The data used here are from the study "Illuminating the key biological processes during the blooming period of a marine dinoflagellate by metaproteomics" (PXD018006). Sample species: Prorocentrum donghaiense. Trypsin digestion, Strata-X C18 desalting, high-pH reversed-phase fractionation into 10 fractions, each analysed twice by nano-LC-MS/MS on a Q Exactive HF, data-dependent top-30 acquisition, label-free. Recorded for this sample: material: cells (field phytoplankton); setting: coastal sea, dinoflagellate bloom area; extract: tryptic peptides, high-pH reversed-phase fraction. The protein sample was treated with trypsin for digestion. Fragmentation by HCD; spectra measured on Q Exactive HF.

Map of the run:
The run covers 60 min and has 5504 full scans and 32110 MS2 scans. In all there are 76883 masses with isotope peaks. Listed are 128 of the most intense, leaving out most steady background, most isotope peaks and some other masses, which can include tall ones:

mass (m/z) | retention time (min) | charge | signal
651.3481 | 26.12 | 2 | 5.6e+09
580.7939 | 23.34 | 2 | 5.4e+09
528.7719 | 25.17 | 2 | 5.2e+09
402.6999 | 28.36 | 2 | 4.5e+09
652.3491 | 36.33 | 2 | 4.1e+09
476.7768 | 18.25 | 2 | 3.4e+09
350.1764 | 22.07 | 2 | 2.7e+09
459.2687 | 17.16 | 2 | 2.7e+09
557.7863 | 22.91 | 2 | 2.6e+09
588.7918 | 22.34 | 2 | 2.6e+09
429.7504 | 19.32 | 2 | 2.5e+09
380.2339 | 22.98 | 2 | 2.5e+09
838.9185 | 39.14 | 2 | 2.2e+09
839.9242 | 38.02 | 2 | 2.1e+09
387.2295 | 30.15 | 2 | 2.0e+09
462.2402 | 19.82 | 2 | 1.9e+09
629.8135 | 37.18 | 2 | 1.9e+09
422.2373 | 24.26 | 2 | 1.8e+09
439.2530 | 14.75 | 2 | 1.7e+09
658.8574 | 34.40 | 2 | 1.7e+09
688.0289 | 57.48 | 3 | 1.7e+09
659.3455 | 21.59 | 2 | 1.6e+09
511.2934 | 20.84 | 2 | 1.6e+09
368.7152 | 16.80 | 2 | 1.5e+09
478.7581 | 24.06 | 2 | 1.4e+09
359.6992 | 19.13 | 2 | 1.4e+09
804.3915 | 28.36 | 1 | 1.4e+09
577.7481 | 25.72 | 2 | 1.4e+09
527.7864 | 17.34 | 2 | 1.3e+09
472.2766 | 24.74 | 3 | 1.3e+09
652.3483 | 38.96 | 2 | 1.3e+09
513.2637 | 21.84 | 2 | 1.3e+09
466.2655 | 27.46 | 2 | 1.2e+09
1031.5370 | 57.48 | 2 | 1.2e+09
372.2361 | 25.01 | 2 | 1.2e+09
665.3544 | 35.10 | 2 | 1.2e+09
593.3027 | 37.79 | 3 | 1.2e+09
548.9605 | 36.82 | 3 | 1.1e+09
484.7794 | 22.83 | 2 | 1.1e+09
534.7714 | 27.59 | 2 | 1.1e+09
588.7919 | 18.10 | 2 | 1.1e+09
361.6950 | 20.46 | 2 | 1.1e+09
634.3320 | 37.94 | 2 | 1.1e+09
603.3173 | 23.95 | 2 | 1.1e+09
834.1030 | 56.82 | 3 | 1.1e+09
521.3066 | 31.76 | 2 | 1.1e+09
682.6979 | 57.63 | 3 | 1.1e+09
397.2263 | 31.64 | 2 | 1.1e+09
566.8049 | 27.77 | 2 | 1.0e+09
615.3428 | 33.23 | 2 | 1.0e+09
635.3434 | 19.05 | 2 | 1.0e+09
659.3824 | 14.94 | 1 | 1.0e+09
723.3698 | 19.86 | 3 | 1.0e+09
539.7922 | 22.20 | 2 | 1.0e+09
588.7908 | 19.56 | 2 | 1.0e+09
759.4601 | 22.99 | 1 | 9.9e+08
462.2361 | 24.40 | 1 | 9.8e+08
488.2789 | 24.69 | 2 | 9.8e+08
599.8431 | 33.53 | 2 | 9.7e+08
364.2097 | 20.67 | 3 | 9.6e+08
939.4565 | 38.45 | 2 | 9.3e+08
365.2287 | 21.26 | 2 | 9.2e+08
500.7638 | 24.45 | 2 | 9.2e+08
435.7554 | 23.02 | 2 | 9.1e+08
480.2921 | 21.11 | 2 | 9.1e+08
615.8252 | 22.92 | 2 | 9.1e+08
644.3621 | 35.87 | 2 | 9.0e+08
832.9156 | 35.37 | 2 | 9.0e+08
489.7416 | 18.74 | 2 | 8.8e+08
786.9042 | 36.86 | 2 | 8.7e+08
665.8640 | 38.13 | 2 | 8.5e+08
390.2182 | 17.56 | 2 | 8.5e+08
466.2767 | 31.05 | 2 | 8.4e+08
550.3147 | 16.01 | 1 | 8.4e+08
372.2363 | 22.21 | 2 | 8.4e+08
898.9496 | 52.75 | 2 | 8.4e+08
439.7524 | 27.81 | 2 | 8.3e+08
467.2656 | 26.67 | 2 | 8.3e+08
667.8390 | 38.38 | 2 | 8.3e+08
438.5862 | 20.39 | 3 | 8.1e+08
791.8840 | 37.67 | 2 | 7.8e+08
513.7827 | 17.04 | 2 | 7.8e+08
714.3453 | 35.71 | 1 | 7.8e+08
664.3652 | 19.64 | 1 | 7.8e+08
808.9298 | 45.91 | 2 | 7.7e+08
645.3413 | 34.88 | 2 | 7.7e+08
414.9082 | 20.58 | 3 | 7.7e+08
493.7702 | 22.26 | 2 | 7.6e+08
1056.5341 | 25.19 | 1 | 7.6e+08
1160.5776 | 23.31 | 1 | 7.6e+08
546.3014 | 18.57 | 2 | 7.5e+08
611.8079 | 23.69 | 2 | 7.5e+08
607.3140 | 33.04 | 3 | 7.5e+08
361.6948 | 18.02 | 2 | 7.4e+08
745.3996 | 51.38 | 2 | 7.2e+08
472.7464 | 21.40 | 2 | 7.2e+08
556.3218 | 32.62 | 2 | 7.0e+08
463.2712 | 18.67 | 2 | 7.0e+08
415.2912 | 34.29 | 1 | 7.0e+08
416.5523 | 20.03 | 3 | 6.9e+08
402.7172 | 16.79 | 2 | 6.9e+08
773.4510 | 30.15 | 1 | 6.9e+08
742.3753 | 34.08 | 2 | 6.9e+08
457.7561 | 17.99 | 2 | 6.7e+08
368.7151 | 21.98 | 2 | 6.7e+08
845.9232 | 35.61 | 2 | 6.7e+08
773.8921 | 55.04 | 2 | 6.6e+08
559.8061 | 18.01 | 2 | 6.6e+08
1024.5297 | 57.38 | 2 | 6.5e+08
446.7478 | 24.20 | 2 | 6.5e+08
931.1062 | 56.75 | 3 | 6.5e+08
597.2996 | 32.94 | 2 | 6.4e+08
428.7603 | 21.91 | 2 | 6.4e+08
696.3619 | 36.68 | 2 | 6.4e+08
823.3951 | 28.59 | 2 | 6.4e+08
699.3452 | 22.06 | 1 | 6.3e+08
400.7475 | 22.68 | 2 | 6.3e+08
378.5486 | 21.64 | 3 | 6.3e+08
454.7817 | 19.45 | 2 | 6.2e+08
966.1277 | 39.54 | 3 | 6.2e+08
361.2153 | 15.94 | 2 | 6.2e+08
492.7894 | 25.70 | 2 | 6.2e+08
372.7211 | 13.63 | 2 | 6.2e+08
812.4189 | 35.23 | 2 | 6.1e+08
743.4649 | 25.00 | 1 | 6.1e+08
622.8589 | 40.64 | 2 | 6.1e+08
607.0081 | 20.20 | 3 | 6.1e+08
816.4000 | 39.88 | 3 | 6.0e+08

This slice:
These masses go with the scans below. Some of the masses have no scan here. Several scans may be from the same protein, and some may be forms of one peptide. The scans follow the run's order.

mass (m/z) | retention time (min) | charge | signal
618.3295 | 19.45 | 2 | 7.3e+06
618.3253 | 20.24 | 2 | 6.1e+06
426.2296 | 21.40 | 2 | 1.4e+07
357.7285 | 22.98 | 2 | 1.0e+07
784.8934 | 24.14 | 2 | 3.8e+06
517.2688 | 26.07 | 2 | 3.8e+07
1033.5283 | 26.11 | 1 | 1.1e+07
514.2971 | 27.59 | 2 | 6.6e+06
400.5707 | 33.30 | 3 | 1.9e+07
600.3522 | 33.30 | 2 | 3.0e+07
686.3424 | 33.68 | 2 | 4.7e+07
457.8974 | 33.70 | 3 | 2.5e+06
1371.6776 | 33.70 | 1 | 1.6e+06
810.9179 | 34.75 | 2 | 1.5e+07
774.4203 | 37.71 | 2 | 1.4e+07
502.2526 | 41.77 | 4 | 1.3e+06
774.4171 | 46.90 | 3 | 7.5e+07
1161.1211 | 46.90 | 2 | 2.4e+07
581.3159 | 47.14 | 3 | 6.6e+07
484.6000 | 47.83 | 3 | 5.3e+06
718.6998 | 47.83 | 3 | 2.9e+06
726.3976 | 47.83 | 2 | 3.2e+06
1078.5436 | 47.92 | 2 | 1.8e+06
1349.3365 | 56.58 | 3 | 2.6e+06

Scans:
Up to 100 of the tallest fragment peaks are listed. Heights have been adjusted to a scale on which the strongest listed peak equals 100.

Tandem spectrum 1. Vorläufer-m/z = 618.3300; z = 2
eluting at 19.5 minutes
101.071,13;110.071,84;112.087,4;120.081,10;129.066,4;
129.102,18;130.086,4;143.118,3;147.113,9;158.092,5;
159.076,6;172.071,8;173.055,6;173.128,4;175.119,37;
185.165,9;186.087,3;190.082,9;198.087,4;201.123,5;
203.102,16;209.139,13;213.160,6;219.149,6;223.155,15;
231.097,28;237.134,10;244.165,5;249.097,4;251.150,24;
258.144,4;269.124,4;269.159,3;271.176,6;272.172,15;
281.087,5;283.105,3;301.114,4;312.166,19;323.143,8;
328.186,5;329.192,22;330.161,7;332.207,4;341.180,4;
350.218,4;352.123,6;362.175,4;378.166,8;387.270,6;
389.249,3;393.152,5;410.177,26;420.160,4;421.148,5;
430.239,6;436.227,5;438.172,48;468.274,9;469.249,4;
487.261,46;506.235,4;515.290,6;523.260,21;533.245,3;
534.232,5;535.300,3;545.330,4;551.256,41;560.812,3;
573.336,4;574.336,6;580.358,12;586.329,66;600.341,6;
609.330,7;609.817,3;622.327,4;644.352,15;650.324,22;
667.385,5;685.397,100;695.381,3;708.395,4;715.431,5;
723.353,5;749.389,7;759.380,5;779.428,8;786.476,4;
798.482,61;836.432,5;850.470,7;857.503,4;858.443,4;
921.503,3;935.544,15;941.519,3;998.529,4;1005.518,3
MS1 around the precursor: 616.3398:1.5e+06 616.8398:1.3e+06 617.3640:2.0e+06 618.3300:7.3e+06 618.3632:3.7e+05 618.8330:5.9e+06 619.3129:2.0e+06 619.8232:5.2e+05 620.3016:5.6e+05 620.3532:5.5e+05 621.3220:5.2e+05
Candidates, best first:
* DGQHIVVGTPGR (more likely than not)
Ion assignments: 175.119 = y1+, 329.192 = y3+, 430.239 = y4+, 487.261 = y5+, 586.329 = y6+, 685.397 = y7+, 798.482 = y8+, 935.544 = y9+, 468.274 = y9++, 560.812 = y11++, 173.055 = b2+, 301.114 = b3+, 438.172 = b4+, 551.256 = b5+, 650.324 = b6+, 749.389 = b7+, 158.092 = y1-NH3+, 312.166 = y3-NH3+, 469.249 = y5-H2O+, 667.385 = y7-H2O+, 283.105 = b3-H2O+, 420.160 = b4-H2O+, 421.148 = b4-NH3+, 533.245 = b5-H2O+, 534.232 = b5-NH3+, 410.177 = a4+, 523.260 = a5+, 622.327 = a6+, 609.817 = prec-NH3++, 159.076 = GT internal, 185.165 = IV-CO internal, 186.087 = GQ internal, 213.160 = IV internal, 223.155 = HI-CO internal, 251.150 = HI internal, 258.144 = VGT internal, 323.143 = GQH internal, 350.218 = HIV internal, 436.227 = GQHI internal, 101.071 = imm Q, 110.071 = imm H, 112.087 = imm R-NH3

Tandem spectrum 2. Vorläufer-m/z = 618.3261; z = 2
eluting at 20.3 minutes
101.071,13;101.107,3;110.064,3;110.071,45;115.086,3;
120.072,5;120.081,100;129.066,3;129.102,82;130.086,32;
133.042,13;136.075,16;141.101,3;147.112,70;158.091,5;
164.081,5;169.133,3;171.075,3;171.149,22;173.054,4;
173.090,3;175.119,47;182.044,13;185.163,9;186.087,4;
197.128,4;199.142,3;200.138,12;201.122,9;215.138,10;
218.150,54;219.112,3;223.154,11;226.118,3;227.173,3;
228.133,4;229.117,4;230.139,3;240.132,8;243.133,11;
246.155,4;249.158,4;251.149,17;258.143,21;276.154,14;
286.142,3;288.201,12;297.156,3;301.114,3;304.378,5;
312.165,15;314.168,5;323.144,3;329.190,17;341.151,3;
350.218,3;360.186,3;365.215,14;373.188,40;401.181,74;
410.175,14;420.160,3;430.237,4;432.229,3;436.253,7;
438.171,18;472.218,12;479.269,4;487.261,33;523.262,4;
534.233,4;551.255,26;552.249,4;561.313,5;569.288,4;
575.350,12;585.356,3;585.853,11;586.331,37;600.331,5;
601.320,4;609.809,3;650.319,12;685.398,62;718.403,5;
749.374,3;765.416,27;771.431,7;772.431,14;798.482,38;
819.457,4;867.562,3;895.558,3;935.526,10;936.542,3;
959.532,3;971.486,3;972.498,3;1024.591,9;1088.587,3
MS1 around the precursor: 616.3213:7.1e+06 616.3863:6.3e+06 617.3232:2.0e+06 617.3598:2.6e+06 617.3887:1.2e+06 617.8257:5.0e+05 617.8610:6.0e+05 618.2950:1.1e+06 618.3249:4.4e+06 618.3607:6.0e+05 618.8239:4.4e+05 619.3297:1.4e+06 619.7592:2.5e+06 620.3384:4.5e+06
Candidates, best first:
* DGQHIVVGTPGR (more likely than not)
Ion assignments: 175.119 = y1+, 329.190 = y3+, 430.237 = y4+, 487.261 = y5+, 586.331 = y6+, 685.398 = y7+, 798.482 = y8+, 935.526 = y9+, 173.054 = b2+, 301.114 = b3+, 438.171 = b4+, 551.255 = b5+, 650.319 = b6+, 158.091 = y1-NH3+, 312.165 = y3-NH3+, 420.160 = b4-H2O+, 534.233 = b5-NH3+, 410.175 = a4+, 523.262 = a5+, 609.809 = prec-NH3++, 240.132 = VGT-H2O internal, 258.143 = VGT internal, 323.144 = GQH internal, 350.218 = HIV internal, 101.071 = imm Q, 110.071 = imm H

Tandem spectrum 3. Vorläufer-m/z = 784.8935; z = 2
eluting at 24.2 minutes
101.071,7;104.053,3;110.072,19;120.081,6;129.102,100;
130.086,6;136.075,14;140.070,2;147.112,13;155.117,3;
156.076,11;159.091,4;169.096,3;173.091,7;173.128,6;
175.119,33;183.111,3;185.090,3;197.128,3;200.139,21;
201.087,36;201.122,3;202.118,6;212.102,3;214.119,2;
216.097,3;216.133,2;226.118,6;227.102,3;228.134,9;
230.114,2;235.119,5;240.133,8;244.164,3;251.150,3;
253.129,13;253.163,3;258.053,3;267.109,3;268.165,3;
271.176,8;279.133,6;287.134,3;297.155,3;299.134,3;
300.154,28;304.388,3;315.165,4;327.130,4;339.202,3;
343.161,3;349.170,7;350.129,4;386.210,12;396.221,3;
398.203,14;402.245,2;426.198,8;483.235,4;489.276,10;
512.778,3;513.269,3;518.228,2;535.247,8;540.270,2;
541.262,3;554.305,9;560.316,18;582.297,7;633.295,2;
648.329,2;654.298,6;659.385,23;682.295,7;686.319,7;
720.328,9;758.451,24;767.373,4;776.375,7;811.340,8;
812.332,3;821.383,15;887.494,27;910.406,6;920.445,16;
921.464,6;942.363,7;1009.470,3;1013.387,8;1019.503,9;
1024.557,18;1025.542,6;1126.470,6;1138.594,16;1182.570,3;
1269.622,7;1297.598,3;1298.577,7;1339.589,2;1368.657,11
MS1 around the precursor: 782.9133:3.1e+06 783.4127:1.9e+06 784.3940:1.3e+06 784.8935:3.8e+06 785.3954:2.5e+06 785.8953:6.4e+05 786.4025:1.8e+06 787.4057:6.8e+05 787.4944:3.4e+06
Candidates, best first: none found

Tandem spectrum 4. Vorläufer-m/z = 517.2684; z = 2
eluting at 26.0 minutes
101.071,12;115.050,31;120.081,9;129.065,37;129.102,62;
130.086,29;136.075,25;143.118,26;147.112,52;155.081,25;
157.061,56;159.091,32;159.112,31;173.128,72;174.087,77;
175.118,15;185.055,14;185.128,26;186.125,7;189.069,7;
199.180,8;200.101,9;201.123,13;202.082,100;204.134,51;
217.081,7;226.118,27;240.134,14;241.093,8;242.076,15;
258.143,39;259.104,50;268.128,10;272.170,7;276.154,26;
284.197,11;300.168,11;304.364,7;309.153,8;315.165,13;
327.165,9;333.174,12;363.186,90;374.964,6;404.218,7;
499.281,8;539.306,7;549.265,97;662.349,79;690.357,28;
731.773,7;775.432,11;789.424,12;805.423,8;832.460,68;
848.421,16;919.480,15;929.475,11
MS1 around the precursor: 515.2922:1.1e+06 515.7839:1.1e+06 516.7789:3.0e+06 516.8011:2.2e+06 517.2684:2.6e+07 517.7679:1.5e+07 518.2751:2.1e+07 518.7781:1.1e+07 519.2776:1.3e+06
Candidates, best first:
* NSGIIWSEK (almost certain)
Source protein: Cytochrome c domain-containing protein (PCOR1329_LOCUS53131, A0ABN9UZB4, Prorocentrum cordatum)
Ion assignments: 147.112 = y1+, 276.154 = y2+, 363.186 = y3+, 549.265 = y4+, 662.349 = y5+, 775.432 = y6+, 832.460 = y7+, 919.480 = y8+, 202.082 = b2+, 259.104 = b3+, 129.102 = y1-H2O+, 130.086 = y1-NH3+, 258.143 = y2-H2O+, 185.055 = b2-NH3+, 241.093 = b3-H2O+, 242.076 = b3-NH3+, 174.087 = a2+, 217.081 = SE internal, 284.197 = GII internal, 300.168 = IW internal, 159.091 = imm W

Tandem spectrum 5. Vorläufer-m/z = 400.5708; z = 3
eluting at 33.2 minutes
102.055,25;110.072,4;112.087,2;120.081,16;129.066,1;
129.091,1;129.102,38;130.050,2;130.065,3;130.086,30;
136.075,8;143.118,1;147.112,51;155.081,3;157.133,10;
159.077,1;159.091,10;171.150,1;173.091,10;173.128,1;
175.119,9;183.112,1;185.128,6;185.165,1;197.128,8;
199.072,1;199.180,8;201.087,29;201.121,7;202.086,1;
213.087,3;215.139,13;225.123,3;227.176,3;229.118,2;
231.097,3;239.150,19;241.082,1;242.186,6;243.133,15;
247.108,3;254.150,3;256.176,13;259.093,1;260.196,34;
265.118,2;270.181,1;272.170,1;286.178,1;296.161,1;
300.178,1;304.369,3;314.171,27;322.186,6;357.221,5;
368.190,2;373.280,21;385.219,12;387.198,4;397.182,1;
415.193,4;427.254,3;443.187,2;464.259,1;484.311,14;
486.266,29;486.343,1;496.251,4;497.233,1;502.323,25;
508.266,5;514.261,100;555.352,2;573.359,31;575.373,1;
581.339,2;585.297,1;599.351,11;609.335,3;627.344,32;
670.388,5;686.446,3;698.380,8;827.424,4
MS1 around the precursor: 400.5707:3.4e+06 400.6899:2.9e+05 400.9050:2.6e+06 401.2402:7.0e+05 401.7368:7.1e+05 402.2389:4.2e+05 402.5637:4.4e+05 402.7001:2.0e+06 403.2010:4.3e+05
Candidates, best first:
* VREELAELLK (almost certain)
Source protein: EF-hand domain-containing protein (PCOR1329_LOCUS46359, A0ABN9U967, Prorocentrum cordatum)
Ion assignments: 147.112 = y1+, 260.196 = y2+, 373.280 = y3+, 502.323 = y4+, 573.359 = y5+, 686.446 = y6+, 256.176 = b2+, 385.219 = b3+, 514.261 = b4+, 627.344 = b5+, 698.380 = b6+, 827.424 = b7+, 129.102 = y1-H2O+, 130.086 = y1-NH3+, 242.186 = y2-H2O+, 484.311 = y4-H2O+, 555.352 = y5-H2O+, 464.259 = y8-NH3++, 239.150 = b2-NH3+, 120.081 = b2-NH3++, 368.190 = b3-NH3+, 496.251 = b4-H2O+, 497.233 = b4-NH3+, 609.335 = b5-H2O+, 357.221 = a3+, 486.266 = a4+, 599.351 = a5+, 670.388 = a6+, 157.133 = LA-CO internal, 173.091 = AE-CO internal, 185.128 = LA internal, 199.180 = LL-CO internal, 201.087 = AE internal, 215.139 = EL-CO internal, 225.123 = EL-H2O internal, 227.176 = LL internal, 231.097 = EE-CO internal, 241.082 = EE-H2O internal, 243.133 = EL internal, 259.093 = EE internal, 296.161 = ELA-H2O internal, 314.171 = ELA internal, 397.182 = REE-H2O internal, 415.193 = REE internal, 427.254 = LAEL internal, 102.055 = imm E, 112.087 = imm R-NH3

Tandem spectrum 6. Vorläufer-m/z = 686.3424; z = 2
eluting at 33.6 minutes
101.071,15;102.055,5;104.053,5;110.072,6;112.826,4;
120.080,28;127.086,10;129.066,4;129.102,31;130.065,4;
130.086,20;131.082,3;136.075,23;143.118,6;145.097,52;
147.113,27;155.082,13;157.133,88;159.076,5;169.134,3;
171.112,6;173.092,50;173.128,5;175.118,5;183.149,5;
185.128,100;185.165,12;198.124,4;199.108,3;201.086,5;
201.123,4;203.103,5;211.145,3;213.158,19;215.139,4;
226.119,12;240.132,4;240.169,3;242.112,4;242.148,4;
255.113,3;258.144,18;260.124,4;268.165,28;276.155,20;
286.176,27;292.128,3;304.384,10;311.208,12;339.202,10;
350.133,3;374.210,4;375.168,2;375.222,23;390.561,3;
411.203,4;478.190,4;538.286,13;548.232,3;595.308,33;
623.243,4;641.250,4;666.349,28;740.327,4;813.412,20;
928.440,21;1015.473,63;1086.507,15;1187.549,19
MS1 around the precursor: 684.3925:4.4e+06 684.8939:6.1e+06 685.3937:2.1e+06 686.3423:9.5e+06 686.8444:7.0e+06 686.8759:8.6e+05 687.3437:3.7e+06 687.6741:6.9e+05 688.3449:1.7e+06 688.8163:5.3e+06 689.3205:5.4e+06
Candidates, best first:
* LATASDFAGYVEK (almost certain)
Source protein: EF-hand domain-containing protein (PCOR1329_LOCUS46359, A0ABN9U967, Prorocentrum cordatum)
Ion assignments: 147.113 = y1+, 276.155 = y2+, 375.222 = y3+, 538.286 = y4+, 595.308 = y5+, 666.349 = y6+, 813.412 = y7+, 928.440 = y8+, 1015.473 = y9+, 1086.507 = y10+, 1187.549 = y11+, 185.128 = b2+, 286.176 = b3+, 129.102 = y1-H2O+, 130.086 = y1-NH3+, 258.144 = y2-H2O+, 268.165 = b3-H2O+, 339.202 = b4-H2O+, 157.133 = a2+, 101.071 = AG-CO internal, 129.066 = AG internal, 131.082 = AS-CO internal, 145.097 = AT-CO internal, 155.082 = AT-H2O internal, 159.076 = AS internal, 173.092 = AT internal, 242.112 = TAS-H2O internal, 260.124 = TAS internal, 292.128 = AGY internal, 350.133 = SDF internal, 102.055 = imm E, 120.080 = imm F, 136.075 = imm Y

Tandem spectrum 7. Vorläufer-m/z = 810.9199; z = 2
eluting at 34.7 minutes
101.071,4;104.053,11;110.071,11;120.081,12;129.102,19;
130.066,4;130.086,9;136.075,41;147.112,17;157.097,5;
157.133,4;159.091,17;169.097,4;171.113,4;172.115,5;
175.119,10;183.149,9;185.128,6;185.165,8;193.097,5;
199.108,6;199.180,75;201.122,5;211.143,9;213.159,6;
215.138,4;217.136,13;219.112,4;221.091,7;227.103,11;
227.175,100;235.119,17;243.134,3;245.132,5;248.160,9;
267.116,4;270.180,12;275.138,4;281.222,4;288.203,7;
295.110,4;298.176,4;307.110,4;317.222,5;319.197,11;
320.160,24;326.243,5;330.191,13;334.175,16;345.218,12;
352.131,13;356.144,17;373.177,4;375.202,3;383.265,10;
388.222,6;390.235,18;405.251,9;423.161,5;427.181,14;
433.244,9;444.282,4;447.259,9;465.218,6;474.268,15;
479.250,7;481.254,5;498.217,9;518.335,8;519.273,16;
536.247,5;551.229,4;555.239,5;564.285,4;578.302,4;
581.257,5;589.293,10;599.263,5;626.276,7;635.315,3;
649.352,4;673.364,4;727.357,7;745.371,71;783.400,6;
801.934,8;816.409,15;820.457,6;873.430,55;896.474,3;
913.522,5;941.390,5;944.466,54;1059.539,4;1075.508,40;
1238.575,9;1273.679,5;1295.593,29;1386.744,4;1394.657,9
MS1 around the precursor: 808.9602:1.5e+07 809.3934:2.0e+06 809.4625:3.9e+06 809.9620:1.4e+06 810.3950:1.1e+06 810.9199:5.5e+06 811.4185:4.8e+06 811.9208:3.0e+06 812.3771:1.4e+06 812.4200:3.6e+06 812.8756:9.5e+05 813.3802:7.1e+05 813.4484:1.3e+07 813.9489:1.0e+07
Candidates, best first:
* LLVGYMAGAPEEAATK (almost certain)
Source protein: Cytochrome b5 heme-binding domain-containing protein (PCOR1329_LOCUS42545, A0ABN9TUR7, Prorocentrum cordatum)
Ion assignments: 147.112 = y1+, 248.160 = y2+, 319.197 = y3+, 390.235 = y4+, 519.273 = y5+, 745.371 = y7+, 816.409 = y8+, 873.430 = y9+, 944.466 = y10+, 1075.508 = y11+, 1238.575 = y12+, 1295.593 = y13+, 1394.657 = y14+, 227.175 = b2+, 326.243 = b3+, 383.265 = b4+, 129.102 = y1-H2O+, 130.086 = y1-NH3+, 727.357 = y7-H2O+, 199.180 = a2+, 157.097 = VG internal, 169.097 = AP internal, 185.165 = LV-CO internal, 193.097 = GY-CO internal, 199.108 = PE-CO internal, 213.159 = LV internal, 221.091 = GY internal, 227.103 = PE internal, 267.116 = YM-CO internal, 270.180 = LVG internal, 295.110 = YM internal, 320.160 = VGY internal, 352.131 = GYM internal, 356.144 = PEE internal, 427.181 = APEE internal, 433.244 = LVGY internal, 498.217 = PEEAA internal, 599.263 = PEEAAT internal, 104.053 = imm M, 136.075 = imm Y

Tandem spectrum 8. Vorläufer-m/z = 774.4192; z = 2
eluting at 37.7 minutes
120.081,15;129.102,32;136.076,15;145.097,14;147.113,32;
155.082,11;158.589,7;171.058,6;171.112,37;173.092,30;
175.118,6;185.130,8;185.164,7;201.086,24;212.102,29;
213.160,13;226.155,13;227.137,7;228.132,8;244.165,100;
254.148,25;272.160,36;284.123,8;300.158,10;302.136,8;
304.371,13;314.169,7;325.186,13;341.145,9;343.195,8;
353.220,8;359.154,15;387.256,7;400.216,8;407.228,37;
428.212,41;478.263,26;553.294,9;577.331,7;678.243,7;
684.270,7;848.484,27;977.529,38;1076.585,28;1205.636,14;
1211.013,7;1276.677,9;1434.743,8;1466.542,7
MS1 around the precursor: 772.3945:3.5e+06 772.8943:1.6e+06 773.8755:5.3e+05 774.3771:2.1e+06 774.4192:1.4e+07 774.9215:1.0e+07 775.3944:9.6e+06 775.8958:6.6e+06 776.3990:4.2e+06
Candidates, best first:
* IGTAEVESALVAYPK (almost certain)
Source protein: Acetyl-coenzyme A synthetase (PCOR1329_LOCUS39881, A0ABN9TK47, Prorocentrum cordatum)
Ion assignments: 147.113 = y1+, 244.165 = y2+, 407.228 = y3+, 478.263 = y4+, 577.331 = y5+, 848.484 = y8+, 977.529 = y9+, 1076.585 = y10+, 1205.636 = y11+, 1276.677 = y12+, 1434.743 = y14+, 171.112 = b2+, 272.160 = b3+, 343.195 = b4+, 129.102 = y1-H2O+, 226.155 = y2-H2O+, 227.137 = y2-NH3+, 254.148 = b3-H2O+, 325.186 = b4-H2O+, 553.294 = b6-H2O+, 145.097 = TA-CO internal, 155.082 = TA-H2O internal, 173.092 = TA internal, 185.130 = AL internal, 185.164 = LV-CO internal, 201.086 = AE internal, 213.160 = LV internal, 284.123 = TAE-H2O internal, 302.136 = TAE internal, 359.154 = GTAE internal, 136.076 = imm Y

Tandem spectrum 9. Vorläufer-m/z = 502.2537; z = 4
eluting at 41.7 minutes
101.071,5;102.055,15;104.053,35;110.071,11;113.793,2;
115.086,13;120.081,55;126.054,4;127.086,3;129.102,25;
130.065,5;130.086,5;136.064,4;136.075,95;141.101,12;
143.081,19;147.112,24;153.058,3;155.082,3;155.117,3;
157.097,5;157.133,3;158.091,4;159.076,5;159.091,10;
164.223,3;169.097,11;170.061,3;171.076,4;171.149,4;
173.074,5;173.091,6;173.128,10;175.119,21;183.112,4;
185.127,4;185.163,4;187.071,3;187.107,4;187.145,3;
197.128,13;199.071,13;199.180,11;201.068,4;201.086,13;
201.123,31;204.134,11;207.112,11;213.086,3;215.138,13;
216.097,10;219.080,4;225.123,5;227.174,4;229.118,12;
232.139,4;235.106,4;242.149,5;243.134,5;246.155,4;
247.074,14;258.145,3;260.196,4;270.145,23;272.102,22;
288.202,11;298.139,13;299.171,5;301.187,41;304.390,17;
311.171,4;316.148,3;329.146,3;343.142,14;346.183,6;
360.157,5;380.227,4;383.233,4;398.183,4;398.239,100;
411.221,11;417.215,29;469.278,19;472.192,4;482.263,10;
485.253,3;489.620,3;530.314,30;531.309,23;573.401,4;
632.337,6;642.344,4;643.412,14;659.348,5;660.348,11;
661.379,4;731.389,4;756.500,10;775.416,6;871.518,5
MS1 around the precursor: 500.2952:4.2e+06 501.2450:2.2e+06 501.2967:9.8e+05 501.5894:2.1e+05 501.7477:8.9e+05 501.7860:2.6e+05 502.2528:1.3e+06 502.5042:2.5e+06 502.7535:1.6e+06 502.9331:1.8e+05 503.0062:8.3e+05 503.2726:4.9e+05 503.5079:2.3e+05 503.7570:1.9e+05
Candidates, best first: no reliable match

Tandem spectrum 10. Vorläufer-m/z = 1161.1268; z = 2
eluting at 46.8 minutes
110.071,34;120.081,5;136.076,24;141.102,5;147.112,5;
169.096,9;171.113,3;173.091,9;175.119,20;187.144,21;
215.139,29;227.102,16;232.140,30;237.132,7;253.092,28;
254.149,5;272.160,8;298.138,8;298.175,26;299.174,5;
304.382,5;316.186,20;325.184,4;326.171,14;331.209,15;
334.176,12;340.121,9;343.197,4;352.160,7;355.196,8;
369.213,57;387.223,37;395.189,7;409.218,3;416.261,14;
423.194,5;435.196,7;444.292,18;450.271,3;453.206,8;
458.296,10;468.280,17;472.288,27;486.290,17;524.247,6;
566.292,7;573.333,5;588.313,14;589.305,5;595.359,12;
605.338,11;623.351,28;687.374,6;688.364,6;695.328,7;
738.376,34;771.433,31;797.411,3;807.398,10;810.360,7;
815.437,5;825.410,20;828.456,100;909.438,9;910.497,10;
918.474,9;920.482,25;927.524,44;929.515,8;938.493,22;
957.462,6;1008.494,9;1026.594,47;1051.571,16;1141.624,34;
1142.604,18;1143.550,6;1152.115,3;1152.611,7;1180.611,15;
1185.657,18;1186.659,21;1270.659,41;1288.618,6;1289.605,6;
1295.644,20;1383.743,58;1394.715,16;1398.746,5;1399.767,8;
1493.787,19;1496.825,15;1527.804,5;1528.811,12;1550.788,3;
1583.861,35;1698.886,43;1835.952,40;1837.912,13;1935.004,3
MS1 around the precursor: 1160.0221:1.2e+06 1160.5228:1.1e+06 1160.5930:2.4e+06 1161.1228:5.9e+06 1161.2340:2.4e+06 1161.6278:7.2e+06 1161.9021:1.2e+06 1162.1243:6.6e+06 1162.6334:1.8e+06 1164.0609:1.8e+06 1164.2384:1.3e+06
Candidates, best first:
* TLTAVHDSILEDVVGPTEIVGR (highly likely)
Source protein: RRM domain-containing protein (PCOR1329_LOCUS54417, A0ABN9V4B6, Prorocentrum cordatum)
Ion assignments: 175.119 = y1+, 232.140 = y2+, 331.209 = y3+, 444.292 = y4+, 573.333 = y5+, 771.433 = y7+, 828.456 = y8+, 927.524 = y9+, 1026.594 = y10+, 1141.624 = y11+, 1270.659 = y12+, 1383.743 = y13+, 1496.825 = y14+, 1583.861 = y15+, 1698.886 = y16+, 1835.952 = y17+, 918.474 = y17++, 1935.004 = y18+, 215.139 = b2+, 316.186 = b3+, 387.223 = b4+, 486.290 = b5+, 623.351 = b6+, 738.376 = b7+, 825.410 = b8+, 938.493 = b9+, 1051.571 = b10+, 1180.611 = b11+, 1295.644 = b12+, 1394.715 = b13+, 1493.787 = b14+, 1550.788 = b15+, 910.497 = y9-NH3+, 298.175 = b3-H2O+, 369.213 = b4-H2O+, 468.280 = b5-H2O+, 605.338 = b6-H2O+, 807.398 = b8-H2O+, 920.482 = b9-H2O+, 187.144 = a2+, 458.296 = a5+, 797.411 = a8+, 1152.115 = prec-H2O++, 1152.611 = prec-NH3++, 171.113 = AV internal, 173.091 = TA internal, 237.132 = VH internal, 253.092 = HD internal, 254.149 = VGP internal, 272.160 = TAV internal, 352.160 = VHD internal, 355.196 = VGPT internal, 409.218 = TAVH internal, 423.194 = AVHD internal, 453.206 = HDSI internal, 110.071 = imm H

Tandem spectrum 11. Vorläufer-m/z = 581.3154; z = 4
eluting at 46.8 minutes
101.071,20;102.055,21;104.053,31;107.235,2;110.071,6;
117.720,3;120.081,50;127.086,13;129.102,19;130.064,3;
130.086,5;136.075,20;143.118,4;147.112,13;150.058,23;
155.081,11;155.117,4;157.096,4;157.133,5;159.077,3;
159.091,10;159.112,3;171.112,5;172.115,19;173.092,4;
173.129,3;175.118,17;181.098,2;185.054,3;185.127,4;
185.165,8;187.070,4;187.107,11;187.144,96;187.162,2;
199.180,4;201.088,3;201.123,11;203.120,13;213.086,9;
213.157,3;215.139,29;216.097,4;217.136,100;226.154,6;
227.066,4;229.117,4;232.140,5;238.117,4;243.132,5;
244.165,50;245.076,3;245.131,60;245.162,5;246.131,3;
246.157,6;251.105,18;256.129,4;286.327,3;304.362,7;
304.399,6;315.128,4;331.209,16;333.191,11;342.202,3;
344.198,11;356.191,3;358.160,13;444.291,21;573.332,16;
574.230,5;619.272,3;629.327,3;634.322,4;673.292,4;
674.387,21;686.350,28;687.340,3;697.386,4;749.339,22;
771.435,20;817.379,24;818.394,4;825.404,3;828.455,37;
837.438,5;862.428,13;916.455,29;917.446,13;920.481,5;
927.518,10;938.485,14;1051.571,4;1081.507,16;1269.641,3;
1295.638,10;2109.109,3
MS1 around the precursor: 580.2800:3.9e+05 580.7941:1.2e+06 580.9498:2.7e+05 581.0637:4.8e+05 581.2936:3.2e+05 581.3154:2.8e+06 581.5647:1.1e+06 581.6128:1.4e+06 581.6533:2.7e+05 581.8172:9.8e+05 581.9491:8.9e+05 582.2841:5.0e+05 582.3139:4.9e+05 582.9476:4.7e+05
Candidates, best first:
* TLTAVHDSILEDVVGPTEIVGR with an M+1 precursor (almost certain)
Source protein: RRM domain-containing protein (PCOR1329_LOCUS54417, A0ABN9V4B6, Prorocentrum cordatum)
Ion assignments: 175.118 = y1+, 232.140 = y2+, 331.209 = y3+, 444.291 = y4+, 573.332 = y5+, 674.387 = y6+, 771.435 = y7+, 828.455 = y8+, 927.518 = y9+, 215.139 = b2+, 825.404 = b8+, 938.485 = b9+, 1051.571 = b10+, 1295.638 = b12+, 920.481 = b9-H2O+, 187.144 = a2+, 238.117 = GPT-H2O internal, 256.129 = GPT internal, 342.202 = EIV internal, 358.160 = LED internal, 102.055 = imm E, 110.071 = imm H

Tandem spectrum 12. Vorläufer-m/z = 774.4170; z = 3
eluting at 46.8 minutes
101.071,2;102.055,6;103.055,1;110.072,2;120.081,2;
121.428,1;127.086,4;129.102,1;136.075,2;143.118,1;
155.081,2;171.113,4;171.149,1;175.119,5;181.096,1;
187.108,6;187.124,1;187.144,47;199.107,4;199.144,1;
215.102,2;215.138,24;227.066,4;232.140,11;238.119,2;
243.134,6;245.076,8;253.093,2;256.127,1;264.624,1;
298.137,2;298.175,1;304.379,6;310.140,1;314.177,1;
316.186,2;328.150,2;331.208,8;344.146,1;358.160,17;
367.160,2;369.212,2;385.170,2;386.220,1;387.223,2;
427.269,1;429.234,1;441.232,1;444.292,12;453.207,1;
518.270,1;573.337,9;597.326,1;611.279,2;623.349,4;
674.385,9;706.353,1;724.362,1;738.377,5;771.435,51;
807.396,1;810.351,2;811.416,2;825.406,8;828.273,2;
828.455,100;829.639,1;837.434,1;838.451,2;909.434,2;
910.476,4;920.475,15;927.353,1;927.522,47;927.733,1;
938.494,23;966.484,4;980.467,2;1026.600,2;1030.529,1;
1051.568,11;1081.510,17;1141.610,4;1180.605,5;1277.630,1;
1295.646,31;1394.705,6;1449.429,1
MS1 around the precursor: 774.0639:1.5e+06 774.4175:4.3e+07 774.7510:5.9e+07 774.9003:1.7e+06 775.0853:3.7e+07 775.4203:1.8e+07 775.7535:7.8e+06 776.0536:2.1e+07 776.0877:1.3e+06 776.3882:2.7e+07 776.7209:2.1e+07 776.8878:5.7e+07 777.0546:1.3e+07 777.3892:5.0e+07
The same neutral mass as scan 10, at another charge and at about the same time. Shared peaks include that scan's y3+, y4+, y5+, y7+, y8+, y9+, y10+ and y11+.
Candidates, best first:
* TLTAVHDSILEDVVGPTEIVGR (almost certain)
Source protein: RRM domain-containing protein (PCOR1329_LOCUS54417, A0ABN9V4B6, Prorocentrum cordatum)
Ion assignments: 175.119 = y1+, 232.140 = y2+, 331.208 = y3+, 444.292 = y4+, 573.337 = y5+, 674.385 = y6+, 771.435 = y7+, 386.220 = y7++, 828.455 = y8+, 927.522 = y9+, 1026.600 = y10+, 1141.610 = y11+, 215.138 = b2+, 316.186 = b3+, 387.223 = b4+, 623.349 = b6+, 738.377 = b7+, 825.406 = b8+, 938.494 = b9+, 1051.568 = b10+, 1180.605 = b11+, 1295.646 = b12+, 1394.705 = b13+, 427.269 = y4-NH3+, 298.175 = b3-H2O+, 369.212 = b4-H2O+, 807.396 = b8-H2O+, 920.475 = b9-H2O+, 1277.630 = b12-H2O+, 187.144 = a2+, 127.086 = GP-CO internal, 143.118 = AV-CO internal, 155.081 = GP internal, 171.113 = AV internal, 171.149 = VV-CO internal, 181.096 = PT-H2O internal, 187.108 = DV-CO internal, 199.107 = PT internal, 199.144 = VV internal, 215.102 = DV internal, 227.066 = ED-H2O internal, 238.119 = GPT-H2O internal, 243.134 = LE internal, 245.076 = ED internal, 253.093 = HD internal, 256.127 = GPT internal, 310.140 = PTE-H2O internal, 328.150 = PTE internal, 344.146 = EDV internal, 358.160 = LED internal, 385.170 = GPTE internal, 429.234 = DSIL internal, 441.232 = PTEI internal, 453.207 = HDSI internal, 597.326 = PTEIVG internal, 102.055 = imm E, 110.072 = imm H

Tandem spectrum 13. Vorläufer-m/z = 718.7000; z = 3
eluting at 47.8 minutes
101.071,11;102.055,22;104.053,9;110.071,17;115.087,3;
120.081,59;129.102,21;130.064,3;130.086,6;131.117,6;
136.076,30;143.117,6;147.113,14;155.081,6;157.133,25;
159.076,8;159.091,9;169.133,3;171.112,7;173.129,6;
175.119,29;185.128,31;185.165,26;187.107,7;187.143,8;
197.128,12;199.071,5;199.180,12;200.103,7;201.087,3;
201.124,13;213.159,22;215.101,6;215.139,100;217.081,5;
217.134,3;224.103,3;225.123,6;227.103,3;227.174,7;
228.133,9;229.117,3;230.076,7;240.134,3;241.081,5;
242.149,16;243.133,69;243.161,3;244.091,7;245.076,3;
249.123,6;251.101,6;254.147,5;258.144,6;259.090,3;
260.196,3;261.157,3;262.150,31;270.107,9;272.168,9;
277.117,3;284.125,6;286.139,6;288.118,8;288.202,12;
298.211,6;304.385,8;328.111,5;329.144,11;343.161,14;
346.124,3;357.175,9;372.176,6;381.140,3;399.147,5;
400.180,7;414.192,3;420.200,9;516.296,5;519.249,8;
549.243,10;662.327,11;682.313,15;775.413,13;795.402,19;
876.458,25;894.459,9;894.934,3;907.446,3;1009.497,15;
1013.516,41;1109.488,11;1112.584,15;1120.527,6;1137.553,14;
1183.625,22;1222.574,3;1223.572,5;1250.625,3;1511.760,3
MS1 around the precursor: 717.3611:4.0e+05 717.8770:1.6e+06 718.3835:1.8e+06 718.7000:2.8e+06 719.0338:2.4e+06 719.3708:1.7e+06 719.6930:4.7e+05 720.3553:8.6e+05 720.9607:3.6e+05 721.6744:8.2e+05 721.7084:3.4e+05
Candidates, best first:
* LEESALNDVAVHTLIENMR (almost certain)
Source protein: BTB domain-containing protein (PCOR1329_LOCUS60254, A0ABN9VQB9, Prorocentrum cordatum)
Ion assignments: 175.119 = y1+, 420.200 = y3+, 549.243 = y4+, 662.327 = y5+, 775.413 = y6+, 876.458 = y7+, 1013.516 = y8+, 1112.584 = y9+, 1183.625 = y10+, 1511.760 = y13+, 243.133 = b2+, 372.176 = b3+, 225.123 = b2-H2O+, 215.139 = a2+, 270.107 = ESA-H2O internal, 286.139 = DVA internal, 288.118 = ESA internal, 328.111 = EES-H2O internal, 329.144 = NDV internal, 343.161 = LND internal, 346.124 = EES internal, 357.175 = IEN internal, 400.180 = NDVA internal, 102.055 = imm E, 104.053 = imm M, 110.071 = imm H

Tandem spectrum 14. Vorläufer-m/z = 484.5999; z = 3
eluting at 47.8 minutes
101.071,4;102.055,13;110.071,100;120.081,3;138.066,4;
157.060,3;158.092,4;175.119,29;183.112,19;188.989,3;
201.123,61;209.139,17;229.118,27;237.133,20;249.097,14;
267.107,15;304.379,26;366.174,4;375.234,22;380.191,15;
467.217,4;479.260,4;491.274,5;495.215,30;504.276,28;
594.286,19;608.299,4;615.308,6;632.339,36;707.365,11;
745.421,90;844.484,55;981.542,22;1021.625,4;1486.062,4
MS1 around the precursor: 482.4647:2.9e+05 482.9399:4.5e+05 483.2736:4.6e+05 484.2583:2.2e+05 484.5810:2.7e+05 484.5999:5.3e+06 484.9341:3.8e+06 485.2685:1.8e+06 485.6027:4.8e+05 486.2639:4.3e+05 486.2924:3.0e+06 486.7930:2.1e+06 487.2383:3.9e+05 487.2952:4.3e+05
Candidates, best first:
* IDLEHVLQESLR (almost certain)
Source protein: UBX domain-containing protein (PCOR1329_LOCUS67624, A0ABN9WLI6, Prorocentrum cordatum)
Ion assignments: 175.119 = y1+, 375.234 = y3+, 504.276 = y4+, 632.339 = y5+, 745.421 = y6+, 844.484 = y7+, 981.542 = y8+, 491.274 = y8++, 229.118 = b2+, 608.299 = b5+, 707.365 = b6+, 158.092 = y1-NH3+, 615.308 = y5-NH3+, 201.123 = a2+, 209.139 = HV-CO internal, 237.133 = HV internal, 249.097 = EH-H2O internal, 267.107 = EH internal, 366.174 = EHV internal, 380.191 = LEH internal, 479.260 = LEHV internal, 495.215 = DLEH internal, 101.071 = imm Q, 102.055 = imm E, 110.071 = imm H

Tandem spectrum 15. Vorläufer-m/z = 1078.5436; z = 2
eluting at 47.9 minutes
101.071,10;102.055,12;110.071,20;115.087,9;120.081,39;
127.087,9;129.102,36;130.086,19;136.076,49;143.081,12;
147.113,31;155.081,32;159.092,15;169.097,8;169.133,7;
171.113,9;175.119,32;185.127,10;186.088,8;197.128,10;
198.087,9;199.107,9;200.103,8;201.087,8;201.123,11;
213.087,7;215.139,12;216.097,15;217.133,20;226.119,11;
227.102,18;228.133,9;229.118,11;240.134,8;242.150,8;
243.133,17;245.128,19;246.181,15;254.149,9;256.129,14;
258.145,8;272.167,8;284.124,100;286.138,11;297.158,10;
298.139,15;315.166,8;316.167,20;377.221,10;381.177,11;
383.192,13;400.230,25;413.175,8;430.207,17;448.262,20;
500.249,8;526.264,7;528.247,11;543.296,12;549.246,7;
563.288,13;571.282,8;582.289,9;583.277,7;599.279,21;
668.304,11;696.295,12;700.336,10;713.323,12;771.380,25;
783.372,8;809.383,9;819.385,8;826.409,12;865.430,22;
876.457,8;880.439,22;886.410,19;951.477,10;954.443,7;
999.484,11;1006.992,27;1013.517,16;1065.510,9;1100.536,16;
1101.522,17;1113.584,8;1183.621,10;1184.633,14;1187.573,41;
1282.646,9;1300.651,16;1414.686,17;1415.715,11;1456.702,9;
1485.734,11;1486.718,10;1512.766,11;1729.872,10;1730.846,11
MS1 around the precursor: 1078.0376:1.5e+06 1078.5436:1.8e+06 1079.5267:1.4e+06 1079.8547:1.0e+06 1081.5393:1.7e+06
Candidates, best first:
* LEESALN[+0.9840]DVAVHTLIENMR with an M+1 precursor (about even)
* LEESALNDVAVHTLIENMR with an M+2 precursor (less likely)
The extra dalton could be deamidation or an isotope peak.
Source protein: BTB domain-containing protein (PCOR1329_LOCUS60254, A0ABN9VQB9, Prorocentrum cordatum), if the peptide is right
Ion assignments (best match): 175.119 = y1+, 549.246 = y4+, 876.457 = y7+, 1013.517 = y8+, 1183.621 = y10+, 243.133 = b2+, 954.443 = b9-H2O+, 215.139 = a2+, 102.055 = imm E, 110.071 = imm H, 1184.633 = y10+ iso1

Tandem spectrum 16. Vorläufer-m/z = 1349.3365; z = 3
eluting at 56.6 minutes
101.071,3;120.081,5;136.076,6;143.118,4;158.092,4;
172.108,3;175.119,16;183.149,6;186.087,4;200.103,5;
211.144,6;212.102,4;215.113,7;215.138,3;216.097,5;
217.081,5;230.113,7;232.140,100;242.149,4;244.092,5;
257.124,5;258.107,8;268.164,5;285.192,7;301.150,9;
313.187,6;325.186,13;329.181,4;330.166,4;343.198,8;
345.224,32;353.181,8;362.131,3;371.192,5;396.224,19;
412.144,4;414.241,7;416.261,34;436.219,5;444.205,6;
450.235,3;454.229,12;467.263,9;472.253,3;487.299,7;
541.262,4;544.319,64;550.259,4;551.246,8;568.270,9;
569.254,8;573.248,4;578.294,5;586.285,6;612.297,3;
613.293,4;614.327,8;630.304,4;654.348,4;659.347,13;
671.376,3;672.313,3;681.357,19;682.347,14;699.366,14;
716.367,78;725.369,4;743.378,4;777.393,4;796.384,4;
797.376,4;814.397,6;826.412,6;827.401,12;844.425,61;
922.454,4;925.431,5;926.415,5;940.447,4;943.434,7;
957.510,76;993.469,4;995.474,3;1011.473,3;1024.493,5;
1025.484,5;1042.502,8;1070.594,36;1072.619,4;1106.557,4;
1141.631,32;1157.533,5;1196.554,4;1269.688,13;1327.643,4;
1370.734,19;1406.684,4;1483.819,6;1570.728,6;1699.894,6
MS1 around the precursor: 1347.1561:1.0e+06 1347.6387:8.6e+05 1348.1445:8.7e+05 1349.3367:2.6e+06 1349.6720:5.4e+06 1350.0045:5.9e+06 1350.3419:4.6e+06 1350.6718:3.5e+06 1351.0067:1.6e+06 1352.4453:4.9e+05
Candidates, best first:
* EAGITNIDEVDGLDQPLGQAFYSELTQAIIQGDGAAIGR (almost certain)
Source protein: Uncharacterized protein (PCOR1329_LOCUS45334, A0ABN9U570, Prorocentrum cordatum)
Ion assignments: 175.119 = y1+, 232.140 = y2+, 345.224 = y3+, 416.261 = y4+, 487.299 = y5+, 544.319 = y6+, 659.347 = y7+, 716.367 = y8+, 844.425 = y9+, 957.510 = y10+, 1070.594 = y11+, 1141.631 = y12+, 1269.688 = y13+, 1370.734 = y14+, 1483.819 = y15+, 1699.894 = y17+, 258.107 = b3+, 371.192 = b4+, 586.285 = b6+, 699.366 = b7+, 814.397 = b8+, 943.434 = b9+, 1042.502 = b10+, 1157.533 = b11+, 1327.643 = b13+, 1570.728 = b15+, 158.092 = y1-NH3+, 215.113 = y2-NH3+, 826.412 = y9-H2O+, 827.401 = y9-NH3+, 353.181 = b4-H2O+, 454.229 = b5-H2O+, 568.270 = b6-H2O+, 569.254 = b6-NH3+, 681.357 = b7-H2O+, 796.384 = b8-H2O+, 925.431 = b9-H2O+, 926.415 = b9-NH3+, 1024.493 = b10-H2O+, 1025.484 = b10-NH3+, 230.113 = a3+, 343.198 = a4+, 172.108 = QA-CO internal, 183.149 = PL-CO internal, 186.087 = GQ internal, 200.103 = QA internal, 211.144 = PL internal, 215.138 = IT internal, 216.097 = TN internal, 217.081 = SE internal, 242.149 = IQ internal, 244.092 = DQ internal, 257.124 = GQA internal, 268.164 = PLG internal, 301.150 = TQA internal, 313.187 = QAI internal, 329.181 = ITN internal, 330.166 = SEL internal, 396.224 = QPLG internal, 444.205 = TNID internal, 467.263 = PLGQA internal, 614.327 = PLGQAF internal, 101.071 = imm Q, 120.081 = imm F, 136.076 = imm Y

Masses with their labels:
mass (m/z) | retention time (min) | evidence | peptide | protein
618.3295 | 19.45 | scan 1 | DGQHIVVGTPGR (uncertain) | -
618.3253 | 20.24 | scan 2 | DGQHIVVGTPGR (uncertain) | -
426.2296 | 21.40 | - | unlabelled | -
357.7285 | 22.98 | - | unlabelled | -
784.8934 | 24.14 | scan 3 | unlabelled | -
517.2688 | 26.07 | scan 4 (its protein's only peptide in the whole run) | NSGIIWSEK | Cytochrome c domain-containing protein (A0ABN9UZB4) (rests on one peptide)
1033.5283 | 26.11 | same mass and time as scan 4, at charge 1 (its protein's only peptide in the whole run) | NSGIIWSEK | Cytochrome c domain-containing protein (A0ABN9UZB4) (rests on one peptide)
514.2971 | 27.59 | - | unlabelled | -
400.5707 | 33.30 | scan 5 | VREELAELLK | EF-hand domain-containing protein (A0ABN9U967)
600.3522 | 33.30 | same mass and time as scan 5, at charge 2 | VREELAELLK | EF-hand domain-containing protein (A0ABN9U967)
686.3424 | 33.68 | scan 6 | LATASDFAGYVEK | EF-hand domain-containing protein (A0ABN9U967)
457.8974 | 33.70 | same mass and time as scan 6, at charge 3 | LATASDFAGYVEK | EF-hand domain-containing protein (A0ABN9U967)
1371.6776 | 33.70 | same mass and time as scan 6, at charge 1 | LATASDFAGYVEK | EF-hand domain-containing protein (A0ABN9U967)
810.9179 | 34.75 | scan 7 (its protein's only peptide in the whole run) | LLVGYMAGAPEEAATK | Cytochrome b5 heme-binding domain-containing protein (A0ABN9TUR7) (rests on one peptide)
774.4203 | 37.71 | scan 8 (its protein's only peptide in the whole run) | IGTAEVESALVAYPK | Acetyl-coenzyme A synthetase (A0ABN9TK47) (rests on one peptide)
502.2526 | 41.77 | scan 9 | unlabelled | -
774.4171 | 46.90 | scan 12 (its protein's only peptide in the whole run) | TLTAVHDSILEDVVGPTEIVGR | RRM domain-containing protein (A0ABN9V4B6) (rests on one peptide)
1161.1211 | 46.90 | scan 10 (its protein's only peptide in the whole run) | TLTAVHDSILEDVVGPTEIVGR | RRM domain-containing protein (A0ABN9V4B6) (rests on one peptide)
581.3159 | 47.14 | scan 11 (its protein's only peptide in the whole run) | TLTAVHDSILEDVVGPTEIVGR with an M+1 precursor | RRM domain-containing protein (A0ABN9V4B6) (rests on one peptide)
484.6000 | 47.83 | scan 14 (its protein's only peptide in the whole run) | IDLEHVLQESLR | UBX domain-containing protein (A0ABN9WLI6) (rests on one peptide)
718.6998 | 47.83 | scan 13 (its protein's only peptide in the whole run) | LEESALNDVAVHTLIENMR | BTB domain-containing protein (A0ABN9VQB9) (rests on one peptide)
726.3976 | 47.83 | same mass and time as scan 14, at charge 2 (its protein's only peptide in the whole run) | IDLEHVLQESLR | UBX domain-containing protein (A0ABN9WLI6) (rests on one peptide)
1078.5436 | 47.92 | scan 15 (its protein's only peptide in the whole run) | LEESALN[+0.9840]DVAVHTLIENMR with an M+1 precursor (uncertain) | BTB domain-containing protein (A0ABN9VQB9), if the peptide is right (rests on one peptide)
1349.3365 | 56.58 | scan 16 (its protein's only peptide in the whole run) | EAGITNIDEVDGLDQPLGQAFYSELTQAIIQGDGAAIGR | Uncharacterized protein (A0ABN9U570) (rests on one peptide)

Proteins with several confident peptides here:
- Scans 5 and 6: 2 peptides of EF-hand domain-containing protein (PCOR1329_LOCUS46359, A0ABN9U967, Prorocentrum cordatum). These scans cover residues 182-191 and 246-258 of its 531 residues.